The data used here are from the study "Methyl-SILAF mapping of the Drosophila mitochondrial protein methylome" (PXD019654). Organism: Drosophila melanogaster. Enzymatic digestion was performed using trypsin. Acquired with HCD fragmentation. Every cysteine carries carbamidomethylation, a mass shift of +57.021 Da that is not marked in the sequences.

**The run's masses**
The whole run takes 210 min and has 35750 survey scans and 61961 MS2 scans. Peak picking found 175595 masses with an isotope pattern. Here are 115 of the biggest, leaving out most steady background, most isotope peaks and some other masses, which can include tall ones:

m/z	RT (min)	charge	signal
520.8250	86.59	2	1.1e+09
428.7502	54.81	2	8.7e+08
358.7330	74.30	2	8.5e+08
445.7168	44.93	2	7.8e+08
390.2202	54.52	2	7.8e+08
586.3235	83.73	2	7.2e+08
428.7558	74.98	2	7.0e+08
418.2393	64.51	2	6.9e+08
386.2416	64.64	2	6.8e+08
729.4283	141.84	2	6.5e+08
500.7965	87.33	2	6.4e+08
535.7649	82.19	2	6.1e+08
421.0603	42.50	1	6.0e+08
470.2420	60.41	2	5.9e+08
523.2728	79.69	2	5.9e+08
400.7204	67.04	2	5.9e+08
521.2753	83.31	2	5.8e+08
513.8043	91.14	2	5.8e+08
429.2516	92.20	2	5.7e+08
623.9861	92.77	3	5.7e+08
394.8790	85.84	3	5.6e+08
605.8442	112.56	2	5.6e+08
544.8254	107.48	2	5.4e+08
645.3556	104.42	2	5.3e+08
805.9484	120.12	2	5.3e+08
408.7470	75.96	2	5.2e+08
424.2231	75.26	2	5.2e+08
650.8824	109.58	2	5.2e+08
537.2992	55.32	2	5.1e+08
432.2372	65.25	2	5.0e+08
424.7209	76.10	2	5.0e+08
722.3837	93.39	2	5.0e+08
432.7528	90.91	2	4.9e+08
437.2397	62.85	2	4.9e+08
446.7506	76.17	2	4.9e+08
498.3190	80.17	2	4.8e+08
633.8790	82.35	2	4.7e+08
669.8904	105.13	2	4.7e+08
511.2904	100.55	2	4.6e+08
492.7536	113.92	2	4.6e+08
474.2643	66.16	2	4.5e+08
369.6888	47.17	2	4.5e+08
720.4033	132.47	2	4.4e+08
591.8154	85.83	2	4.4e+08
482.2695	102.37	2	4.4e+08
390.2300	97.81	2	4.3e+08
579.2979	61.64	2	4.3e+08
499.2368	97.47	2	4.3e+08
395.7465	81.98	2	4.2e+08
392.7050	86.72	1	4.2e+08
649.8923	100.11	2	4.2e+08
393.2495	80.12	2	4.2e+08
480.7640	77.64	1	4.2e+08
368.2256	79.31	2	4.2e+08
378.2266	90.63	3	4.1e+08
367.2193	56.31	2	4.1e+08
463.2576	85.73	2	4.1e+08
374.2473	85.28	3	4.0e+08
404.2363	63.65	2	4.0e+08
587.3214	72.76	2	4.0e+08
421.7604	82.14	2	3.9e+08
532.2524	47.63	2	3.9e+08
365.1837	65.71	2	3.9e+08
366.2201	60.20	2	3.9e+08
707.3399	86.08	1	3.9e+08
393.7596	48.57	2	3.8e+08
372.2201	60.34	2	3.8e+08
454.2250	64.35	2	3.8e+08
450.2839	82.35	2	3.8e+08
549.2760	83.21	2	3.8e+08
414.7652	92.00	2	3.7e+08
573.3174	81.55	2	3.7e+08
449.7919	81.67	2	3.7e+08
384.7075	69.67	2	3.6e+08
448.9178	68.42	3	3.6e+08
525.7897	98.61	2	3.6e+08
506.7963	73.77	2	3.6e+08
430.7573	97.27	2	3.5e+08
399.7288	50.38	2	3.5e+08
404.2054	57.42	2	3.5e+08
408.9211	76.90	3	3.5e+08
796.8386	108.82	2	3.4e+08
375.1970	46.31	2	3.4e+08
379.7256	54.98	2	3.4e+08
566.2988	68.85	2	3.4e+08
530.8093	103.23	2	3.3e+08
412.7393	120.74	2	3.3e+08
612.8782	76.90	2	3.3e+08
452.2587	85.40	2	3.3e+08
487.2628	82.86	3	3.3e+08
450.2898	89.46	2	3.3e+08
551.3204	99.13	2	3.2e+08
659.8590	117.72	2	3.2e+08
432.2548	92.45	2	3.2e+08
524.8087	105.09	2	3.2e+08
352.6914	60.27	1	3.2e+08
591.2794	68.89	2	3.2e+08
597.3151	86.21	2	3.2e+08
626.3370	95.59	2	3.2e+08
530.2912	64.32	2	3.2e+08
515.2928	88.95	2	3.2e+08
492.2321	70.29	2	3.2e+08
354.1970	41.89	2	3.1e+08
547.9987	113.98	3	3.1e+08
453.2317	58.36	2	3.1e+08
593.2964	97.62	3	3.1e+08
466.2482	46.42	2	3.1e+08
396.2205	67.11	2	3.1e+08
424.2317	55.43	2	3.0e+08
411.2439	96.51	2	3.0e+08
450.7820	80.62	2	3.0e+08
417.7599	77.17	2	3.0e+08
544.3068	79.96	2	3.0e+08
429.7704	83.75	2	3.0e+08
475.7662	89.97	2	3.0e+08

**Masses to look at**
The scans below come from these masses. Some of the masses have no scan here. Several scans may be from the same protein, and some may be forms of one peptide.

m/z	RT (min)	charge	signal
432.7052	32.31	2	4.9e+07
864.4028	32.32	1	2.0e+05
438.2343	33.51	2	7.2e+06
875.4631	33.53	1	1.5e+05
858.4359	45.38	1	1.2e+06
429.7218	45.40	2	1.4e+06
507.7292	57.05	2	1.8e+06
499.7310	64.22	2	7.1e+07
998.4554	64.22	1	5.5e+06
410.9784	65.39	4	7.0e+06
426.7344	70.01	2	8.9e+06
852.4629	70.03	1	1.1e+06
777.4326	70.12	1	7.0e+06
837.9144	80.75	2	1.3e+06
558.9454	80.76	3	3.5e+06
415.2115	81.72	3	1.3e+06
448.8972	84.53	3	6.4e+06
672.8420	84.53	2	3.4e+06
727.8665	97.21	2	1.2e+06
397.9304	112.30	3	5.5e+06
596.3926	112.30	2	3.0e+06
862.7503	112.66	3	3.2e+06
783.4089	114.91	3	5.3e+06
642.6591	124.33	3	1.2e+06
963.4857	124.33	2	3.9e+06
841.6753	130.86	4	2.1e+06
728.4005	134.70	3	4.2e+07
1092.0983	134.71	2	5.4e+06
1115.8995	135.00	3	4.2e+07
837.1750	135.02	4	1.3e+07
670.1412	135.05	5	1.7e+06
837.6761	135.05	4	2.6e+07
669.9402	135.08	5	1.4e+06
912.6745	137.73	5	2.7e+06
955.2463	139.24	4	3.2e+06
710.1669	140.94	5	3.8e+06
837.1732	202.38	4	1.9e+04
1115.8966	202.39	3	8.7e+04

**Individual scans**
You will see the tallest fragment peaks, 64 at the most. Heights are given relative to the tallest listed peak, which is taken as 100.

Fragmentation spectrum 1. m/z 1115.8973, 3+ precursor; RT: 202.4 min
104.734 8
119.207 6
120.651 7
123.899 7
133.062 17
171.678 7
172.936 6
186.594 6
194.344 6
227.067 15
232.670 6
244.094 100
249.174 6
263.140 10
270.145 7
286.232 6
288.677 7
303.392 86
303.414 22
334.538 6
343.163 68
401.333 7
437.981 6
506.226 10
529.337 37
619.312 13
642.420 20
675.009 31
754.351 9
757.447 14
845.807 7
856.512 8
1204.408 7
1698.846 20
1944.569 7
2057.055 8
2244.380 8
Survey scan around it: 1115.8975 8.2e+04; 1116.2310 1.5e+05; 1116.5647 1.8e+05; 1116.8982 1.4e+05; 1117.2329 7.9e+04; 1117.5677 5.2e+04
Top hit: DQVYLASLETLDNGKPYSMSYNVDLPTAIK [0.90]
Fragment ions:
mz,ion
227.067,b_2-NH3
244.094,b_2
263.140,internal VY
270.145,internal PTA
343.163,b_3
506.226,b_4
529.337,y_5
619.312,b_5
642.420,y_6
757.447,y_7
856.512,y_8
1698.846,y_15

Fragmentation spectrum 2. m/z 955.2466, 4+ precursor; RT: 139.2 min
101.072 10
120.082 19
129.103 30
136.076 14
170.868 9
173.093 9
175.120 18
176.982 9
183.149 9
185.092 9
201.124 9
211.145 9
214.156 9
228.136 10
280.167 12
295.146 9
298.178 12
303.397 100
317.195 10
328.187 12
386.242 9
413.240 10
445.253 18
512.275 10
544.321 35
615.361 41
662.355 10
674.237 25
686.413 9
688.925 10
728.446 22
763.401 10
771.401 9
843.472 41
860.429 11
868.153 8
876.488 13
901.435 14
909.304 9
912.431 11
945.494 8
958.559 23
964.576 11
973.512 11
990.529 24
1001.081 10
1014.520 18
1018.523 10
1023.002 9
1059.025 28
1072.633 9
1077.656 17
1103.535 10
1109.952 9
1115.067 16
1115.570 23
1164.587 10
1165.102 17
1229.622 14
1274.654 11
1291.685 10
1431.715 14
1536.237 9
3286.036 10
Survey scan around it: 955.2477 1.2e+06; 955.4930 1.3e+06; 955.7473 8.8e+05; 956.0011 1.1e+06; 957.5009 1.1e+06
Top hit: SGKIFETINPTTAEVIAEIQCADKEDIDIAVQAAR via the M+1 peak [0.80] / SGKIFETINPTTAEVIAEIQ(deam)CADKEDIDIAVQAAR [0.05]
A deamidated peptide is hard to tell from a heavier isotope of the unmodified one.
Fragment ions (best match):
mz,ion
101.072,Q immonium
120.082,F immonium
175.120,y_1
317.195,y_3
386.242,b_4
413.240,internal AEVI
445.253,y_4
544.321,y_5
615.361,y_6
662.355,b_6
728.446,y_7
763.401,b_7
843.472,y_8
876.488,b_8
973.512,b_9-NH3
990.529,b_9
1023.002,y_18++
1115.067,y_20++
1115.570,y_20++ isotope

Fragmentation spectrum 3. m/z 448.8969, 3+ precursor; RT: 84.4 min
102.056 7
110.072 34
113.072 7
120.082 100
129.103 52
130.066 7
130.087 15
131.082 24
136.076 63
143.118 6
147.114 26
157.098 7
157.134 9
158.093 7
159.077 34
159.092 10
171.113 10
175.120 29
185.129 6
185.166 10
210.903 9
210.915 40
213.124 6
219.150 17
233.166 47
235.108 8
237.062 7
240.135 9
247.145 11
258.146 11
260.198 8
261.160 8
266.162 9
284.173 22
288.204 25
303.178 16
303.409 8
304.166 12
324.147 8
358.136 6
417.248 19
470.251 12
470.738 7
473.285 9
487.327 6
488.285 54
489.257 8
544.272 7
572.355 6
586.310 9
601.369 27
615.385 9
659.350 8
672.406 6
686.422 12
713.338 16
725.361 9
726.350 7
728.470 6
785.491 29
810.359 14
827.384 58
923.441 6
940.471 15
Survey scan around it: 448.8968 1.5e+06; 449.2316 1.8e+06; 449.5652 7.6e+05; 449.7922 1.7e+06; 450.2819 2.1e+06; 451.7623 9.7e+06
Top hit: TGVFINNEWHK [0.99]
Fragment ions:
mz,ion
102.056,E immonium
110.072,H immonium
120.082,F immonium
129.103,y_1-H2O
130.087,y_1-NH3
131.082,a_2
147.114,y_1
159.077,b_2
159.092,W immonium
240.135,b_3-H2O
258.146,b_3
266.162,y_2-H2O
284.173,y_2
304.166,internal GVF
358.136,internal NNE
470.251,y_3
470.738,y_7++
544.272,y_8++
713.338,y_5
810.359,y_6-NH3
827.384,y_6
923.441,y_7-NH3
940.471,y_7

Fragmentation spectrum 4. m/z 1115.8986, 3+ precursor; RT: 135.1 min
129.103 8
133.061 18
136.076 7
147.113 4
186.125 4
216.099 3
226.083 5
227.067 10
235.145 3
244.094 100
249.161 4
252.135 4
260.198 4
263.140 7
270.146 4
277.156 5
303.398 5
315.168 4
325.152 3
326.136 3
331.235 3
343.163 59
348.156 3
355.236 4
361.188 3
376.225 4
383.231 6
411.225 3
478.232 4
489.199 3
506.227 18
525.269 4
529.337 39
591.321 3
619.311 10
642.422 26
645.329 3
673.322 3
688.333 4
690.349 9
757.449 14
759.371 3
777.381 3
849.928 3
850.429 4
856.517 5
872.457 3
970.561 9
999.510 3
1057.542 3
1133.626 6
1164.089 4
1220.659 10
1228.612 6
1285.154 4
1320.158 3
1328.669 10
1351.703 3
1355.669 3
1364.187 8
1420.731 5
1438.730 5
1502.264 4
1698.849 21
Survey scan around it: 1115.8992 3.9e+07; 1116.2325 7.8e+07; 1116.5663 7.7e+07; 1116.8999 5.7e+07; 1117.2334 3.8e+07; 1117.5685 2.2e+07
Same precursor as scan 1, but 67 min earlier. Recurring here: scan 1's b_3, b_4, b_5, y_5, y_6, y_7, y_8 and y_15.
Top hit: DQVYLASLETLDNGKPYSMSYNVDLPTAIK [0.99]
Fragment ions:
mz,ion
129.103,y_1-H2O
136.076,Y immonium
147.113,y_1
186.125,internal GK
216.099,a_2
226.083,b_2-H2O
227.067,b_2-NH3
235.145,internal VY-CO
244.094,b_2
249.161,internal YL-CO
252.135,internal PTA-H2O
260.198,y_2
263.140,internal VY
270.146,internal PTA
277.156,internal YL
315.168,a_3
325.152,b_3-H2O
326.136,b_3-NH3
331.235,y_3
343.163,b_3
348.156,internal PYS
376.225,internal VYL
383.231,internal LPTA
478.232,a_4
489.199,b_4-NH3
506.227,b_4
529.337,y_5
591.321,a_5
619.311,b_5
642.422,y_6
673.322,b_6-NH3
690.349,b_6
757.449,y_7
759.371,b_7-H2O
777.381,b_7
849.928,y_15++
850.429,y_15++ isotope
856.517,y_8
872.457,b_8-H2O
970.561,y_9
999.510,y_18++
1133.626,y_10
1164.089,y_21++
1220.659,y_11
1228.612,y_22++
1285.154,y_23++
1320.158,y_24-NH3++
1328.669,y_24++
1351.703,y_12
1355.669,y_25-NH3++
1364.187,y_25++
1420.731,y_26++
1438.730,y_13
1502.264,y_27++
1698.849,y_15

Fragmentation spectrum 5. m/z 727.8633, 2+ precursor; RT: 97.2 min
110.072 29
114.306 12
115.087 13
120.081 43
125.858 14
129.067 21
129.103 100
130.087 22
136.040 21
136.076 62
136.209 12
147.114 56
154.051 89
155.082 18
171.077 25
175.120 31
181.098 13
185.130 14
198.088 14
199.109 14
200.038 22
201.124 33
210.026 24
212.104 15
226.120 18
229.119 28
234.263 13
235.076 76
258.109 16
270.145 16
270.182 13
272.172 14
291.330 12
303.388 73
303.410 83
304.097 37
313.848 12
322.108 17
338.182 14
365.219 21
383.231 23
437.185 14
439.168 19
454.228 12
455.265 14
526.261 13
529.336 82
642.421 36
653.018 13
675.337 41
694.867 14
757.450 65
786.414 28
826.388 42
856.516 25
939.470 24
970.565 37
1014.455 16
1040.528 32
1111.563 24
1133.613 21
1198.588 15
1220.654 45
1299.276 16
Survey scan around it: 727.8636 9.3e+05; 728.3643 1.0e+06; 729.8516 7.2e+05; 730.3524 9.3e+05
Compared with scan 1, the neutral mass is about 1890.96 Da lighter. Shared peaks include scan 1's y_5, y_6, y_7 and y_8.
Top hit: SM(ox)SYNVDLPTAIK [0.99]
Fragment ions:
mz,ion
129.103,y_1-H2O
130.087,y_1-NH3
136.076,Y immonium
147.114,y_1
171.077,b_2-CH4SO
235.076,b_2
258.109,b_3-CH4SO
270.145,internal PTA
304.097,b_3-H2O
322.108,b_3
383.231,internal LPTA
529.336,y_5
642.421,y_6
757.450,y_7
856.516,y_8
970.565,y_9
1220.654,y_11

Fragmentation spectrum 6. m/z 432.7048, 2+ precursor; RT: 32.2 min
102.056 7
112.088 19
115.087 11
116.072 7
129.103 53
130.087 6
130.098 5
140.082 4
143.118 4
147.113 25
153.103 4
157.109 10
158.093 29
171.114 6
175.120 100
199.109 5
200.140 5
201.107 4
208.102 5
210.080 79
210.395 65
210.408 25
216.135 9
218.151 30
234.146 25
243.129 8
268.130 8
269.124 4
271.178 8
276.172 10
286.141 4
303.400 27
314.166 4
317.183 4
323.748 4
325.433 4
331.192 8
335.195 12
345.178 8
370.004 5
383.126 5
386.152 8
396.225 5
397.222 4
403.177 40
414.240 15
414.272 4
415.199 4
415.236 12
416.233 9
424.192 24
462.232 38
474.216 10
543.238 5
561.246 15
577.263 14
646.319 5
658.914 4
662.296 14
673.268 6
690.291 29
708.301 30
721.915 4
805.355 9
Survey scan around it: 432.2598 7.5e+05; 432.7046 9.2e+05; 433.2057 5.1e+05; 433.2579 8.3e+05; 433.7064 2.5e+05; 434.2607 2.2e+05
Top hit: RMDASER [0.99]
Fragment ions:
mz,ion
102.056,E immonium
112.088,R-NH3 immonium
157.109,y_1-H2O
158.093,y_1-NH3
175.120,y_1
386.152,b_3-NH3
403.177,b_3
424.192,precursor-NH3++
462.232,y_4
474.216,b_4
543.238,b_5-H2O
561.246,b_5
577.263,y_5
662.296,a_6
673.268,b_6-NH3
690.291,b_6
708.301,y_6

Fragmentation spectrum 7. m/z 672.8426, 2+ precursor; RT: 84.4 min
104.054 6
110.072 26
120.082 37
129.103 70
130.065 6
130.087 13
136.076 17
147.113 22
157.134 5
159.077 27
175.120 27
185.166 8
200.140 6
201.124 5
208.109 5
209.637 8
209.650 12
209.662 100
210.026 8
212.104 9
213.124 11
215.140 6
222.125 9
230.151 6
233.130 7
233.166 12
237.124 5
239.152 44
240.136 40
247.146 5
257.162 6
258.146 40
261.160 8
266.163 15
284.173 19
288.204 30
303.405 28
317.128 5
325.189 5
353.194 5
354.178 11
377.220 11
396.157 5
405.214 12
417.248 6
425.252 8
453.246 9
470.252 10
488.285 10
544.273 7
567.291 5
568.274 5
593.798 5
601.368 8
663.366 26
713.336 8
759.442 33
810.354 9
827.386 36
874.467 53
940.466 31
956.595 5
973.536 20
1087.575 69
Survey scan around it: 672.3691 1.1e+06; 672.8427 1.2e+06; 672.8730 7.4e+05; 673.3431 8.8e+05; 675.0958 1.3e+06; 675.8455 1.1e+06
The same neutral mass as scan 3, at another charge and at about the same time. Shared peaks include that scan's b_3, y_1, y_2, y_3, y_5, y_6, y_7 and y_8++.
Top hit: TGVFINNEWHK [0.99]
Fragment ions:
mz,ion
110.072,H immonium
120.082,F immonium
129.103,y_1-H2O
130.087,y_1-NH3
147.113,y_1
159.077,b_2
230.151,a_3
240.136,b_3-H2O
258.146,b_3
266.163,y_2-H2O
284.173,y_2
377.220,a_4
405.214,b_4
417.248,internal GVFI
470.252,y_3
544.273,y_8++
713.336,y_5
810.354,y_6-NH3
827.386,y_6
940.466,y_7

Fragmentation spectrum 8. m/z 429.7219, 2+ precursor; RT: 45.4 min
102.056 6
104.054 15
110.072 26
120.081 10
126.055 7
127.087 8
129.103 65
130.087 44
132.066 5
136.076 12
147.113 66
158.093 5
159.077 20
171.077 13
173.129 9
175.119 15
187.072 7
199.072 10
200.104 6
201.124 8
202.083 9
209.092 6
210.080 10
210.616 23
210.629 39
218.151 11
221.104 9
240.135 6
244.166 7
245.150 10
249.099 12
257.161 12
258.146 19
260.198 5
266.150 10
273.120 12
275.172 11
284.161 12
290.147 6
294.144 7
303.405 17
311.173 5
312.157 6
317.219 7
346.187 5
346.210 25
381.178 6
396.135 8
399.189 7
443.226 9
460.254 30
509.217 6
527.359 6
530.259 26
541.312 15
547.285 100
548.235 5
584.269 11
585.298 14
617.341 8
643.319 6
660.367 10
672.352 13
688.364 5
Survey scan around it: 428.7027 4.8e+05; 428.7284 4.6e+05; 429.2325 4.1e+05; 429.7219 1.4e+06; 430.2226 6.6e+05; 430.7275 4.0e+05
Top hit: (pyro)-QSISNAQK [0.99]
Fragment ions:
mz,ion
129.103,y_1-H2O
130.087,y_1-NH3
147.113,y_1
171.077,a_2
173.129,internal SI-CO
199.072,b_2
200.104,internal AQ
201.124,internal SI
202.083,internal SN
257.161,y_2-H2O
258.146,y_2-NH3
273.120,internal SNA
275.172,y_2
284.161,a_3
294.144,b_3-H2O
312.157,b_3
346.210,y_3
381.178,b_4-H2O
399.189,b_4
443.226,y_4-NH3
460.254,y_4
530.259,y_5-NH3
547.285,y_5
584.269,b_6
660.367,y_6

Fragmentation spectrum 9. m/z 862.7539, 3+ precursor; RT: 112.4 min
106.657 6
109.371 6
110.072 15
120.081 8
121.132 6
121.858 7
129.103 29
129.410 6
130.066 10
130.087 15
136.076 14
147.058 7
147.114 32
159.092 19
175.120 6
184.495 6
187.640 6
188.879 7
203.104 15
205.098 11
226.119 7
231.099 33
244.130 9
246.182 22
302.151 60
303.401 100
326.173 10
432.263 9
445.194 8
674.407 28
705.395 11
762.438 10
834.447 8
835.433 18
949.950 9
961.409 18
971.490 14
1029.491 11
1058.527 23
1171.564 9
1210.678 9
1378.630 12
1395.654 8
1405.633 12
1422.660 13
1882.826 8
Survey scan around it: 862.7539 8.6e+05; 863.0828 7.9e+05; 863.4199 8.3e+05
Top hit: TEVDKDSGEPLDELSHESSVWVK [0.90]
Fragment ions:
mz,ion
110.072,H immonium
129.103,y_1-H2O
130.087,y_1-NH3
147.114,y_1
159.092,W immonium
203.104,a_2
231.099,b_2
246.182,y_2
326.173,internal PLD
432.263,y_3
445.194,b_4
705.395,y_6
834.447,y_7
949.950,y_17++
961.409,b_9
971.490,y_8
1058.527,y_9
1171.564,b_11

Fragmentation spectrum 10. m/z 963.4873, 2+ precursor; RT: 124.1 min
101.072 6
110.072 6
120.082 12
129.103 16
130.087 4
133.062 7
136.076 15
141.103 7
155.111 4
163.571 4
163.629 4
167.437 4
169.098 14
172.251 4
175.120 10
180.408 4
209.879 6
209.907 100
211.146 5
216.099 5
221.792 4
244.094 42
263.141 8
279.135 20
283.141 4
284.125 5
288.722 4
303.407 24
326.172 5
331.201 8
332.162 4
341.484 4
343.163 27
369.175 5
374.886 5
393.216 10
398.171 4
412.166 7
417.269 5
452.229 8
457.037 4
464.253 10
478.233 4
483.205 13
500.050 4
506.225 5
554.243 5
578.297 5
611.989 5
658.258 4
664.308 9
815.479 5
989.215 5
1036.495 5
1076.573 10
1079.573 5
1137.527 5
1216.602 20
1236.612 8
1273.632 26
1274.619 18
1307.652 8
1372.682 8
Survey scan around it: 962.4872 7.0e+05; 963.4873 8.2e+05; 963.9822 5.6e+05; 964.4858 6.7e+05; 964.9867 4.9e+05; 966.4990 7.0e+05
Relative to scan 1, the neutral mass is about 1419.71 Da lighter. Shared peaks include that scan's b_2, b_3 and b_4. Shifted by that mass: that scan's y_15 to 279.135 (y_2 here).
Top hit: DQVYLASLETLDNGKPY [0.99]
Fragment ions:
mz,ion
101.072,Q immonium
136.076,Y immonium
216.099,a_2
244.094,b_2
279.135,y_2
343.163,b_3
464.253,y_4
478.233,a_4
506.225,b_4
578.297,y_5
1036.495,y_9
1216.602,b_11-NH3
1236.612,y_11
1307.652,y_12

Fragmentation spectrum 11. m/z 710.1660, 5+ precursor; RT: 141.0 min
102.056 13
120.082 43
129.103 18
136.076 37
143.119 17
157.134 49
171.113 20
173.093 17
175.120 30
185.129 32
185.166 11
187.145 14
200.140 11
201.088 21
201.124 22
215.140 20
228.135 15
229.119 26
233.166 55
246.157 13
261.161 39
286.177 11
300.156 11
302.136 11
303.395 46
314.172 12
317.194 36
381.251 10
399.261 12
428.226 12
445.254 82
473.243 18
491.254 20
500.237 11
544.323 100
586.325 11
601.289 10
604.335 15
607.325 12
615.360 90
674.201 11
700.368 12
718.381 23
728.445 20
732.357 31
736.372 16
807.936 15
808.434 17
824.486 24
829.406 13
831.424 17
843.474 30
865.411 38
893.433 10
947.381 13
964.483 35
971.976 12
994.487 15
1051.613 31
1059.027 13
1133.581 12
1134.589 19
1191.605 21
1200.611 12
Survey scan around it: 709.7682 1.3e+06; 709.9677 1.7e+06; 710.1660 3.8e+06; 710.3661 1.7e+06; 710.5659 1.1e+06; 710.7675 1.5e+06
Top hit: IFETINPTTAEVIAEIQCADKEDIDIAVQAAR via the M+2 peak [0.60] / IFETINPTTAEVIAEIQ(deam)CADKEDIDIAVQAAR via the M+1 peak [0.30]
A deamidated peptide is hard to tell from a heavier isotope of the unmodified one.
Fragment ions (best match):
mz,ion
102.056,E immonium
120.082,F immonium
143.119,internal AV-CO
157.134,internal IA-CO
171.113,internal AV
173.093,internal TA
175.120,y_1
185.129,internal IA
187.145,internal TI-CO
200.140,internal IN-CO
201.088,internal AE
201.124,internal EV-CO
215.140,internal TI
228.135,internal IN
229.119,internal EV
233.166,a_2
246.157,y_2
261.161,b_2
300.156,internal PTT
302.136,internal TAE
314.172,internal IAE
317.194,y_3
428.226,y_4-NH3
445.254,y_4
473.243,b_4-H2O
491.254,b_4
500.237,internal PTTAE
544.323,y_5
586.325,b_5-H2O
604.335,b_5
615.360,y_6
700.368,b_6-H2O
718.381,b_6
728.445,y_7
829.406,y_15-NH3++
843.474,y_8
893.433,y_16-NH3++

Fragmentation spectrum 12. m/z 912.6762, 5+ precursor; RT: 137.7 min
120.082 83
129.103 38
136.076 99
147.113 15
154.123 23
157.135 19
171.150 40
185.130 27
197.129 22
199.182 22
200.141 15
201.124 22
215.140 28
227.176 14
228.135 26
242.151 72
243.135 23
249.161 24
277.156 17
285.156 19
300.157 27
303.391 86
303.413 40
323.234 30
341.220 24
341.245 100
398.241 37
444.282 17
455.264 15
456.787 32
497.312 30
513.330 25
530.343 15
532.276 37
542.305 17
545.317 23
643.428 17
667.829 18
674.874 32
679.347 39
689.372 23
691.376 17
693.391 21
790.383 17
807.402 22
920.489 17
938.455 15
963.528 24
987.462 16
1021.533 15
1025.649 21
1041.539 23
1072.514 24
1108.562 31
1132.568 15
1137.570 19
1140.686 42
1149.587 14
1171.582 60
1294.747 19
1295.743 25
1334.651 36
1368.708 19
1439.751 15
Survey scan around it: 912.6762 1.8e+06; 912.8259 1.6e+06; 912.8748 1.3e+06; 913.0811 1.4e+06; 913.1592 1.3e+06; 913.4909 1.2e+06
Top hit: LADLMERDQVYLASLETLDNGKPYSMSYNVDLPTAIKNLR via the M+2 peak [0.75] / LADLMERDQVYLASLETLDN(deam)GKPYSMSYNVDLPTAIKNLR via the M+1 peak [0.15]
A deamidated peptide is hard to tell from a heavier isotope of the unmodified one.
Fragment ions (best match):
mz,ion
136.076,Y immonium
157.135,a_2
185.130,b_2
300.157,b_3
456.787,y_8++
513.330,y_9++
530.343,y_4
643.428,y_5
667.829,b_11++
1025.649,y_9
1041.539,y_18++
1072.514,b_9
1140.686,y_10
1171.582,b_10
1334.651,b_11

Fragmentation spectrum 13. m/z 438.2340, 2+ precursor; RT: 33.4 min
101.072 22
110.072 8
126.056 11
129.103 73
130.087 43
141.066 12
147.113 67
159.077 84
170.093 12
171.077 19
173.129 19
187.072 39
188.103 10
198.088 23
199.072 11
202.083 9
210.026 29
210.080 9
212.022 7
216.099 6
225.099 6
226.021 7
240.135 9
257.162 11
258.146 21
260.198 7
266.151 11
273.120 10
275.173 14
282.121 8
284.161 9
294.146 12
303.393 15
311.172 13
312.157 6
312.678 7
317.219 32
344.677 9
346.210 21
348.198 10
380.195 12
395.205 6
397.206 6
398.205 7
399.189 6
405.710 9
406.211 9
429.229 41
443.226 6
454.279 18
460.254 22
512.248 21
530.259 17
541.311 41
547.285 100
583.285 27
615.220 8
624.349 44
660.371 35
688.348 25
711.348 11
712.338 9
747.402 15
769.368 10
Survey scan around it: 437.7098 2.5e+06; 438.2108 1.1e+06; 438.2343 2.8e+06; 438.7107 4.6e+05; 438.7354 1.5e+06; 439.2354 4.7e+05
Relative to scan 8, the neutral mass is about 17.02 Da heavier. Shared peaks include scan 8's y_1, y_2, y_3, y_4, y_5 and y_6. Shifted by that mass: scan 8's b_2 to 216.099.
Top hit: QSISNAQK [0.99]
Fragment ions:
mz,ion
101.072,a_1
129.103,y_1-H2O
130.087,y_1-NH3
147.113,y_1
188.103,a_2
198.088,b_2-H2O
199.072,b_2-NH3
202.083,internal SN
216.099,b_2
257.162,y_2-H2O
258.146,y_2-NH3
273.120,internal SNA
275.173,y_2
311.172,b_3-H2O
312.157,b_3-NH3
346.210,y_3
398.205,b_4-H2O
399.189,b_4-NH3
429.229,precursor-H2O++
443.226,y_4-NH3
460.254,y_4
512.248,b_5-H2O
530.259,b_5
547.285,y_5
583.285,b_6-H2O
660.371,y_6
711.348,b_7-H2O
747.402,y_7
Probably mixed in: DAM(ox)SHGLK (2+), giving b_2 187.072, y_2 260.198, y_3 317.219, y_4 454.279, y_5 541.311, b_6 615.220, y_6 688.348

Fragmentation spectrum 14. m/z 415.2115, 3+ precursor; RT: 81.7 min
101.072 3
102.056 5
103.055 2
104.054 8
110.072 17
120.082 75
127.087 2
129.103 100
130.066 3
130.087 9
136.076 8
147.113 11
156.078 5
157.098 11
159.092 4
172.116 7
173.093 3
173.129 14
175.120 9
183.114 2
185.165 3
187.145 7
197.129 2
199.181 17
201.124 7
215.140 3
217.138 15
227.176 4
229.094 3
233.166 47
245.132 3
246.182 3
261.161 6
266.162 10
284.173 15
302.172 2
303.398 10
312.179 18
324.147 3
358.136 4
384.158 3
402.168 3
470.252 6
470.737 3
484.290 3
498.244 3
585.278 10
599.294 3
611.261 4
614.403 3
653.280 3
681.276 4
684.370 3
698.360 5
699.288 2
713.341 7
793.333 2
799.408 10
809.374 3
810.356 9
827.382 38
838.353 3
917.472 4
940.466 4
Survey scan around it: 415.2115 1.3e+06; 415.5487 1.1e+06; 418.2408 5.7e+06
Compared with scan 3, the neutral mass is about 101.06 Da lighter. The peaks in common include scan 3's y_1, y_2, y_3, y_5, y_6, y_7 and y_7++.
Top hit: GVFINNEWHK [0.99]
Fragment ions:
mz,ion
102.056,E immonium
110.072,H immonium
120.082,F immonium
129.103,a_2
130.087,y_1-NH3
147.113,y_1
157.098,b_2
159.092,W immonium
229.094,internal NN
233.166,internal FI-CO
261.161,internal FI
266.162,y_2-H2O
284.173,y_2
324.147,internal WH
358.136,internal NNE
470.252,y_3
470.737,y_7++
599.294,y_4
713.341,y_5
809.374,y_6-H2O
810.356,y_6-NH3
827.382,y_6
940.466,y_7

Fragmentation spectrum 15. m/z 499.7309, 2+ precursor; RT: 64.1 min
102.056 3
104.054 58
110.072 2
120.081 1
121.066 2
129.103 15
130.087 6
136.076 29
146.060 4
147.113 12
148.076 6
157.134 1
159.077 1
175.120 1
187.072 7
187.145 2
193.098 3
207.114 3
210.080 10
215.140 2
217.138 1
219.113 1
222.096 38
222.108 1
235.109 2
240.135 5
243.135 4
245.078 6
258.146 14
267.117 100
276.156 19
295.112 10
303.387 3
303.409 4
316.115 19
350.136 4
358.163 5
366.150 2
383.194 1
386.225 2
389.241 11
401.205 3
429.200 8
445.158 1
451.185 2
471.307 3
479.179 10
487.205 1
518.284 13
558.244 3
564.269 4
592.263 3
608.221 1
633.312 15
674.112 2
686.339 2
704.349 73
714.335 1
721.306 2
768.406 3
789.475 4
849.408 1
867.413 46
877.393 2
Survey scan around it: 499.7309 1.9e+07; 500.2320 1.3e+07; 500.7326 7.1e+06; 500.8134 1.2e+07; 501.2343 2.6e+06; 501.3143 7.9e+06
Top hit: MYADEIEK [0.99]
Fragment ions:
mz,ion
102.056,E immonium
104.054,M immonium
129.103,y_1-H2O
130.087,y_1-NH3
136.076,Y immonium
147.113,y_1
159.077,internal AD-CO
187.072,internal AD
207.114,internal YA-CO
215.140,internal EI-CO
235.109,internal YA
243.135,internal EI
245.078,internal DE
258.146,y_2-H2O
267.117,a_2
276.156,y_2
295.112,b_2
316.115,internal ADE
350.136,internal YAD
358.163,internal DEI
366.150,b_3
389.241,y_3
429.200,internal ADEI
479.179,internal YADE
487.205,internal DEIE
518.284,y_4
633.312,y_5
686.339,y_6-H2O
704.349,y_6
849.408,y_7-H2O
867.413,y_7

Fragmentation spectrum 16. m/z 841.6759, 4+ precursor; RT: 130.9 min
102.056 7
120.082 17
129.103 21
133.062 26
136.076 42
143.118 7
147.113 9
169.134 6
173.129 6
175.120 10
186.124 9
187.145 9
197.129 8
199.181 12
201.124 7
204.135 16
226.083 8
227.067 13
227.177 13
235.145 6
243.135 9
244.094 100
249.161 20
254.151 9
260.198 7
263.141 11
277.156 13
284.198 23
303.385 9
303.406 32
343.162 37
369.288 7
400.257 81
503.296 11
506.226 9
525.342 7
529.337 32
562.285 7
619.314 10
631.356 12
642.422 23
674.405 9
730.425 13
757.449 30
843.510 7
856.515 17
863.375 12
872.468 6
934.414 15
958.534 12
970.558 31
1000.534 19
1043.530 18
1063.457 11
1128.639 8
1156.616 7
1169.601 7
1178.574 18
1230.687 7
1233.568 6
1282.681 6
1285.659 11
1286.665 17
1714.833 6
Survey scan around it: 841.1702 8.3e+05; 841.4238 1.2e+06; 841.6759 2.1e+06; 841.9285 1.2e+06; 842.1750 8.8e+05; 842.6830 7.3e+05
Top hit: DQVYLASLETLDNGKPYSM(ox)SYNVDLPTAIK via the M+2 peak [0.80] / DQVYLASLETLDN(deam)GKPYSM(ox)SYNVDLPTAIK via the M+1 peak [0.10]
A deamidated peptide is hard to tell from a heavier isotope of the unmodified one.
Fragment ions (best match):
mz,ion
102.056,E immonium
129.103,y_1-H2O
136.076,Y immonium
147.113,y_1
226.083,b_2-H2O
227.067,b_2-NH3
244.094,b_2
260.198,y_2
343.162,b_3
506.226,b_4
529.337,y_5
619.314,b_5
642.422,y_6
757.449,y_7
856.515,y_8
970.558,y_9
1714.833,y_15

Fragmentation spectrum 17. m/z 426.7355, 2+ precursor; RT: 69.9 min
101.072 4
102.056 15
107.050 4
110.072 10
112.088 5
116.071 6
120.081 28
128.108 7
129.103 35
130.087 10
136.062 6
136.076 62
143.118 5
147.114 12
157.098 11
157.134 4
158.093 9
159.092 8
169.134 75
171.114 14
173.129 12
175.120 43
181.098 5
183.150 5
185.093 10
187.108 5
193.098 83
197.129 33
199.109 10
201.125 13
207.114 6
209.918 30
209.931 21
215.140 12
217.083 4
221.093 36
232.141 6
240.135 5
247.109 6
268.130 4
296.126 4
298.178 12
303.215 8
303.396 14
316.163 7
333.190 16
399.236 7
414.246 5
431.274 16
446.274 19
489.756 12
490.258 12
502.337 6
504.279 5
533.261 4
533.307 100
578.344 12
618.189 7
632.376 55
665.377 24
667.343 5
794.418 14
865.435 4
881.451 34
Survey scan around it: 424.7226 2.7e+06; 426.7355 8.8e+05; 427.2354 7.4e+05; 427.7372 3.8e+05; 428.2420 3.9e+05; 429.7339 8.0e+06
Top hit: GYVSLTGR [0.99]
Fragment ions:
mz,ion
112.088,R-NH3 immonium
136.076,Y immonium
158.093,y_1-NH3
173.129,internal SL-CO
175.120,y_1
187.108,internal VS
193.098,a_2
197.129,internal LT-H2O
201.125,internal SL
215.140,internal LT
221.093,b_2
232.141,y_2
316.163,y_3-NH3
333.190,y_3
446.274,y_4
533.307,y_5
632.376,y_6

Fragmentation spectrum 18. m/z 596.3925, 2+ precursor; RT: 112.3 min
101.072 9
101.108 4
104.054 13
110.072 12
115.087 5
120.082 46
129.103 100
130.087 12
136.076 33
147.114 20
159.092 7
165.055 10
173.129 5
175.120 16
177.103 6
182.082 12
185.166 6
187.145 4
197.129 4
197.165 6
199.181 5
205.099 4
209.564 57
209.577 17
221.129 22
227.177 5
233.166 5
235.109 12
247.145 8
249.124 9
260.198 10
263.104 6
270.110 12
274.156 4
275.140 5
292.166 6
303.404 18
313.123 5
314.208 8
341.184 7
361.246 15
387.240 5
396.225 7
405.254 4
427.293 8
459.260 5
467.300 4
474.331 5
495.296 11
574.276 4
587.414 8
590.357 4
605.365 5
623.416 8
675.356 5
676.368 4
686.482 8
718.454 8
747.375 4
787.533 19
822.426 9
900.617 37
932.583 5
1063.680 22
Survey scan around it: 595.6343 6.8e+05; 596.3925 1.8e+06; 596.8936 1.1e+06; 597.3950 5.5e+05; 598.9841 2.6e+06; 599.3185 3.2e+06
Top hit: KYLTVLITLK [0.99]
Fragment ions:
mz,ion
101.108,a_1
129.103,y_1-H2O
130.087,y_1-NH3
136.076,Y immonium
147.114,y_1
260.198,y_2
274.156,b_2-H2O
275.140,b_2-NH3
292.166,b_2
314.208,internal LTV
361.246,y_3
387.240,b_3-H2O
405.254,b_3
427.293,internal LTVL
474.331,y_4
587.414,y_5
605.365,b_5
686.482,y_6
718.454,b_6
787.533,y_7
900.617,y_8
932.583,b_8
1063.680,y_9

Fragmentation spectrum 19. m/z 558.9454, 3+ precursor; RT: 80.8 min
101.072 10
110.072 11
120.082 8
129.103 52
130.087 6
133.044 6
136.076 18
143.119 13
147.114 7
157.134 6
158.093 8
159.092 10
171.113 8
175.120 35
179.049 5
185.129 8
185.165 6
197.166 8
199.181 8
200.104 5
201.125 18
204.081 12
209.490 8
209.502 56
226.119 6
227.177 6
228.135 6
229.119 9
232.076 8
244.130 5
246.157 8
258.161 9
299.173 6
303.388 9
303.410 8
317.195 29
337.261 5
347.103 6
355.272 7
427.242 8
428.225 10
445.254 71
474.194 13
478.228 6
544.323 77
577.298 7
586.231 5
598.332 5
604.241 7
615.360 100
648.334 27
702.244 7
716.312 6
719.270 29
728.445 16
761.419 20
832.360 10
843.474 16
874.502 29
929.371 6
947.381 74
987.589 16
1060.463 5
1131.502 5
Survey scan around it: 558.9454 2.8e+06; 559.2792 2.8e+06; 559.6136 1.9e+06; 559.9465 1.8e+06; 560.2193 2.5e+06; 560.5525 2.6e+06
Top hit: CADKEDIDIAVQAAR [0.99]
Fragment ions:
mz,ion
101.072,Q immonium
133.044,a_1
143.119,internal AV-CO
157.134,internal IA-CO
158.093,y_1-NH3
171.113,internal AV
175.120,y_1
185.129,internal IA
200.104,internal QA
201.125,internal DI-CO
204.081,a_2
228.135,internal VQ
229.119,internal DI
232.076,b_2
244.130,internal DK
246.157,y_2
299.173,internal AVQ
317.195,y_3
347.103,b_3
427.242,y_4-H2O
428.225,y_4-NH3
445.254,y_4
474.194,b_8++
544.323,y_5
586.231,b_5-H2O
598.332,y_6-NH3
604.241,b_5
615.360,y_6
702.244,b_6-NH3
719.270,b_6
728.445,y_7
832.360,b_7
843.474,y_8
929.371,b_8-H2O
947.381,b_8
1060.463,b_9
1131.502,b_10

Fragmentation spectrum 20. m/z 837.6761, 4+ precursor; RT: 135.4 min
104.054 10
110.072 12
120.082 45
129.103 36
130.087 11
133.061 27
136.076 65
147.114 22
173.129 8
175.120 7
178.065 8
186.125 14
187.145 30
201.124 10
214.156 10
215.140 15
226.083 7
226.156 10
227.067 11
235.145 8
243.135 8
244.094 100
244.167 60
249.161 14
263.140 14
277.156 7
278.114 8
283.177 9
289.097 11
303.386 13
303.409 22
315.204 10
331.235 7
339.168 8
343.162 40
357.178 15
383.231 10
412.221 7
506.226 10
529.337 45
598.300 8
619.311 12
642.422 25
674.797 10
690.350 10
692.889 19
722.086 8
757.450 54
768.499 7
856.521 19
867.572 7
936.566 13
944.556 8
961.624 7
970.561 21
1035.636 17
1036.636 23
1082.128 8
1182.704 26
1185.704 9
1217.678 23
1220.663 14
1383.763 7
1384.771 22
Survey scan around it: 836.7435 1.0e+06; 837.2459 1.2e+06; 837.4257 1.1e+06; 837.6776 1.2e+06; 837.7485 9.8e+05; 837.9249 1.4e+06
Top hit: DQVYLASLETLDNGKPYSMSYNVDLPTAIK via the M+2 peak [0.80] / DQVYLASLETLDN(deam)GKPYSMSYNVDLPTAIK via the M+1 peak [0.10]
A deamidated peptide is hard to tell from a heavier isotope of the unmodified one.
Fragment ions (best match):
mz,ion
104.054,M immonium
129.103,y_1-H2O
130.087,y_1-NH3
136.076,Y immonium
147.114,y_1
173.129,internal SL-CO
186.125,internal GK
187.145,internal TL-CO
201.124,internal SL
215.140,internal TL
226.083,b_2-H2O
226.156,internal KP
227.067,b_2-NH3
235.145,internal VY-CO
243.135,internal LE
244.094,b_2
249.161,internal YL-CO
263.140,internal VY
277.156,internal YL
278.114,internal YN
283.177,internal GKP
331.235,y_3
343.162,b_3
383.231,internal LPTA
506.226,b_4
529.337,y_5
619.311,b_5
642.422,y_6
690.350,b_6
757.450,y_7
856.521,y_8
970.561,y_9
1220.663,y_11

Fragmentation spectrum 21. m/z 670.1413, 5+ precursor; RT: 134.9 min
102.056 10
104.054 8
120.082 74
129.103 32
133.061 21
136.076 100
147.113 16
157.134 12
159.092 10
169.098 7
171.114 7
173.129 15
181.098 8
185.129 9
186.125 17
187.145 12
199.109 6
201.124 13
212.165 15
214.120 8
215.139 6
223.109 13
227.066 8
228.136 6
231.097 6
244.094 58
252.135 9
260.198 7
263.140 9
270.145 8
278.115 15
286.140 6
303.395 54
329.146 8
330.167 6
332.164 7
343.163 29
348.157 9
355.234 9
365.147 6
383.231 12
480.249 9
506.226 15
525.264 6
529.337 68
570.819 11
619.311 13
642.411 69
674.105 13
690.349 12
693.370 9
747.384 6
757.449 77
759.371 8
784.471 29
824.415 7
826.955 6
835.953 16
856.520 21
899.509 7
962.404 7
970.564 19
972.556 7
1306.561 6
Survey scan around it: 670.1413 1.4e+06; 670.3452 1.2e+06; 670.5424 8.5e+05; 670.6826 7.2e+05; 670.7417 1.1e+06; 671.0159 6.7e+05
Top hit: DQVYLASLETLDNGKPYSMSYNVDLPTAIK via the M+1 peak [0.80] / DQVYLASLETLDN(deam)GKPYSMSYNVDLPTAIK [0.05]
A deamidated peptide is hard to tell from a heavier isotope of the unmodified one.
Fragment ions (best match):
mz,ion
102.056,E immonium
104.054,M immonium
129.103,y_1-H2O
136.076,Y immonium
147.113,y_1
157.134,internal LA-CO
171.114,internal PT-CO
173.129,internal SL-CO
181.098,internal PT-H2O
185.129,internal LA
186.125,internal GK
187.145,internal TL-CO
199.109,internal PT
201.124,internal SL
214.120,internal NV
215.139,internal TL
227.066,b_2-NH3
228.136,internal QV
231.097,internal ET
244.094,b_2
252.135,internal PTA-H2O
260.198,y_2
263.140,internal VY
270.145,internal PTA
278.115,internal YN
329.146,internal NVD
330.167,internal SLE
343.163,b_3
348.157,internal PYS
365.147,internal SYN
383.231,internal LPTA
506.226,b_4
529.337,y_5
619.311,b_5
690.349,b_6
757.449,y_7
759.371,b_7-H2O
824.415,b_15++
856.520,y_8
970.564,y_9

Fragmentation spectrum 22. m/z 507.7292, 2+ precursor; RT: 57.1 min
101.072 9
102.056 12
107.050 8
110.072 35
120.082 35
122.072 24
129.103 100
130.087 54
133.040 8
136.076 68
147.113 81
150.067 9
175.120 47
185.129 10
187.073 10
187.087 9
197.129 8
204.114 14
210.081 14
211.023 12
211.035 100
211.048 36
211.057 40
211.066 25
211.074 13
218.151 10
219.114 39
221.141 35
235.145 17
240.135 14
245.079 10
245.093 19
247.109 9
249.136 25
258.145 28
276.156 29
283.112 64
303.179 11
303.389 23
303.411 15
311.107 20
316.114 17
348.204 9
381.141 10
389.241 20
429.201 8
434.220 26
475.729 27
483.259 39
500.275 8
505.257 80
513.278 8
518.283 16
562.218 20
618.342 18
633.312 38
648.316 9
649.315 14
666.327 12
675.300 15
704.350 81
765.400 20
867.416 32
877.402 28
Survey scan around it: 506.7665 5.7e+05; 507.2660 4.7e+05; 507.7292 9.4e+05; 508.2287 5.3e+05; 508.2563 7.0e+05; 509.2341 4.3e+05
Against scan 15, the neutral mass is about 16.00 Da heavier. The peaks in common include that scan's y_1, y_2, y_3, y_4, y_5, y_6 and y_7. Moved by the same mass: that scan's b_2 to 311.107.
Top hit: M(ox)YADEIEK [0.99]
Fragment ions:
mz,ion
102.056,E immonium
129.103,y_1-H2O
130.087,y_1-NH3
136.076,Y immonium
147.113,y_1
247.109,b_2-CH4SO
258.145,y_2-H2O
276.156,y_2
283.112,a_2
311.107,b_2
316.114,internal ADE
389.241,y_3
429.201,internal ADEI
475.729,precursor-CH4SO++
500.275,y_4-H2O
518.283,y_4
562.218,b_5-CH4SO
633.312,y_5
675.300,b_6-CH4SO
704.350,y_6
867.416,y_7

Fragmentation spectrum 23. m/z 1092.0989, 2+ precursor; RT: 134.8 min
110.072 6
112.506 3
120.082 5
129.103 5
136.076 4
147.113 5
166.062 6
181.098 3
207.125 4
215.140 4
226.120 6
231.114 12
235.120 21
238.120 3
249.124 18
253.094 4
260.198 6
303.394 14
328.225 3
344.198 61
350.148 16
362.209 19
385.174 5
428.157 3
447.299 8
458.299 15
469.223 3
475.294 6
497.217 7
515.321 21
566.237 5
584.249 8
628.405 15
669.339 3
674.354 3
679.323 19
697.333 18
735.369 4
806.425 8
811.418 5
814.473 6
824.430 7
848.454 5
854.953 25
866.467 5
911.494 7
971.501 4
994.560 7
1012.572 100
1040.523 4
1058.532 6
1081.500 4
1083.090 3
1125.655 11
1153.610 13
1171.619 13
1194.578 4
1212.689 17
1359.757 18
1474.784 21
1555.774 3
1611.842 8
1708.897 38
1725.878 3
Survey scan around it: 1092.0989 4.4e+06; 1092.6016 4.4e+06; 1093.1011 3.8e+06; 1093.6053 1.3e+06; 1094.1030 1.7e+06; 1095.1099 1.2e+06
Top hit: FTILPHDFSIPTGELGPTLK [0.99]
Fragment ions:
mz,ion
110.072,H immonium
120.082,F immonium
129.103,y_1-H2O
147.113,y_1
207.125,internal PH-CO
215.140,internal TI
231.114,b_2-H2O
235.120,internal PH
249.124,b_2
253.094,internal HD
260.198,y_2
328.225,internal TIL
344.198,b_3-H2O
350.148,internal PHD
362.209,b_3
385.174,internal PTGE
447.299,a_4
458.299,y_4
475.294,b_4
497.217,internal PHDF
515.321,y_5
584.249,internal PHDFS
628.405,y_6
697.333,internal PHDFSI
806.425,y_15++
814.473,y_8
824.430,b_7
854.953,y_16++
911.494,y_17++
971.501,b_8
994.560,y_10-H2O
1012.572,y_10
1040.523,b_9-H2O
1058.532,b_9
1083.090,precursor-H2O++
1125.655,y_11
1153.610,b_10-H2O
1171.619,b_10
1212.689,y_12
1359.757,y_13
1474.784,y_14
1555.774,b_14
1611.842,y_15
1708.897,y_16
1725.878,b_16

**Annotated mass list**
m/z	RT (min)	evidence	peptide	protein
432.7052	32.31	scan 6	RMDASER	aldehyde dehydrogenase (NAD(+)) (Q4QPQ0)
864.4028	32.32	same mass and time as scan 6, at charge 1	RMDASER	aldehyde dehydrogenase (NAD(+)) (Q4QPQ0)
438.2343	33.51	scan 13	QSISNAQK	bgm
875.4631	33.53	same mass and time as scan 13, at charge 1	QSISNAQK	bgm
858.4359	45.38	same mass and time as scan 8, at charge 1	(pyro)-QSISNAQK	bgm
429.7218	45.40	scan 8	(pyro)-QSISNAQK	bgm
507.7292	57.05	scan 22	M(ox)YADEIEK	bgm
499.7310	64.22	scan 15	MYADEIEK	bgm
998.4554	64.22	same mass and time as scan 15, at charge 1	MYADEIEK	bgm
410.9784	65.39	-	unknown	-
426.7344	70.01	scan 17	GYVSLTGR	bgm
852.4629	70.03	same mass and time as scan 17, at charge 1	GYVSLTGR	bgm
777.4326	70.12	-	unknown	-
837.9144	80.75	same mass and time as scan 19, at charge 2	CADKEDIDIAVQAAR	aldehyde dehydrogenase (NAD(+)) (Q4QPQ0)
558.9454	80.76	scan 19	CADKEDIDIAVQAAR	aldehyde dehydrogenase (NAD(+)) (Q4QPQ0)
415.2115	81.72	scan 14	GVFINNEWHK	aldehyde dehydrogenase (NAD(+)) (Q4QPQ0)
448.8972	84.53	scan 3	TGVFINNEWHK	aldehyde dehydrogenase (NAD(+)) (Q4QPQ0)
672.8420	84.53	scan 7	TGVFINNEWHK	aldehyde dehydrogenase (NAD(+)) (Q4QPQ0)
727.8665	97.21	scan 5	SM(ox)SYNVDLPTAIK	aldehyde dehydrogenase (NAD(+)) (Q4QPQ0)
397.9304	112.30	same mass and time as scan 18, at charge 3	KYLTVLITLK	bgm
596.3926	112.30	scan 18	KYLTVLITLK	bgm
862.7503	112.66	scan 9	TEVDKDSGEPLDELSHESSVWVK	bgm
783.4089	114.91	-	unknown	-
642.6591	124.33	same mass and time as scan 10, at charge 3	DQVYLASLETLDNGKPY	aldehyde dehydrogenase (NAD(+)) (Q4QPQ0)
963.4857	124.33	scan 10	DQVYLASLETLDNGKPY	aldehyde dehydrogenase (NAD(+)) (Q4QPQ0)
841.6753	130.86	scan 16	DQVYLASLETLDNGKPYSM(ox)SYNVDLPTAIK via the M+2 peak (uncertain)	aldehyde dehydrogenase (NAD(+)) (Q4QPQ0)
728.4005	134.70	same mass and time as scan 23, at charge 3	FTILPHDFSIPTGELGPTLK	bgm
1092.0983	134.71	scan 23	FTILPHDFSIPTGELGPTLK	bgm
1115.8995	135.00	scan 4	DQVYLASLETLDNGKPYSMSYNVDLPTAIK	aldehyde dehydrogenase (NAD(+)) (Q4QPQ0)
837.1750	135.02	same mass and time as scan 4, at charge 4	DQVYLASLETLDNGKPYSMSYNVDLPTAIK	aldehyde dehydrogenase (NAD(+)) (Q4QPQ0)
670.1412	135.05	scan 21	DQVYLASLETLDNGKPYSMSYNVDLPTAIK via the M+1 peak (uncertain)	aldehyde dehydrogenase (NAD(+)) (Q4QPQ0)
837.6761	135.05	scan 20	DQVYLASLETLDNGKPYSMSYNVDLPTAIK via the M+2 peak (uncertain)	aldehyde dehydrogenase (NAD(+)) (Q4QPQ0)
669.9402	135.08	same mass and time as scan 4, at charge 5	DQVYLASLETLDNGKPYSMSYNVDLPTAIK	aldehyde dehydrogenase (NAD(+)) (Q4QPQ0)
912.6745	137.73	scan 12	LADLMERDQVYLASLETLDNGKPYSMSYNVDLPTAIKNLR via the M+2 peak (uncertain)	aldehyde dehydrogenase (NAD(+)) (Q4QPQ0)
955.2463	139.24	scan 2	SGKIFETINPTTAEVIAEIQCADKEDIDIAVQAAR via the M+1 peak (uncertain)	aldehyde dehydrogenase (NAD(+)) (Q4QPQ0)
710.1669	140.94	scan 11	IFETINPTTAEVIAEIQCADKEDIDIAVQAAR via the M+2 peak (uncertain)	aldehyde dehydrogenase (NAD(+)) (Q4QPQ0)
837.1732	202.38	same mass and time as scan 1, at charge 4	DQVYLASLETLDNGKPYSMSYNVDLPTAIK	aldehyde dehydrogenase (NAD(+)) (Q4QPQ0)
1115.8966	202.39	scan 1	DQVYLASLETLDNGKPYSMSYNVDLPTAIK	aldehyde dehydrogenase (NAD(+)) (Q4QPQ0)

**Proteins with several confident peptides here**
- Scans 1, 2, 3, 4, 5, 6, 7, 10, 11, 12, 14, 16, 19, 20 and 21: 10 peptides of aldehyde dehydrogenase (NAD(+)) (Q4QPQ0). These scans cover residues 83-93, 96-130, 141-147 and 154-193 of its 563 residues.
- Scans 8, 9, 13, 15, 17, 18, 22 and 23: 6 peptides of Very long-chain-fatty-acid--CoA ligase bubblegum (bgm, Q9V3S9). These scans cover residues 503-510, 550-582, 617-624, 628-647 and 656-663 of its 666 residues.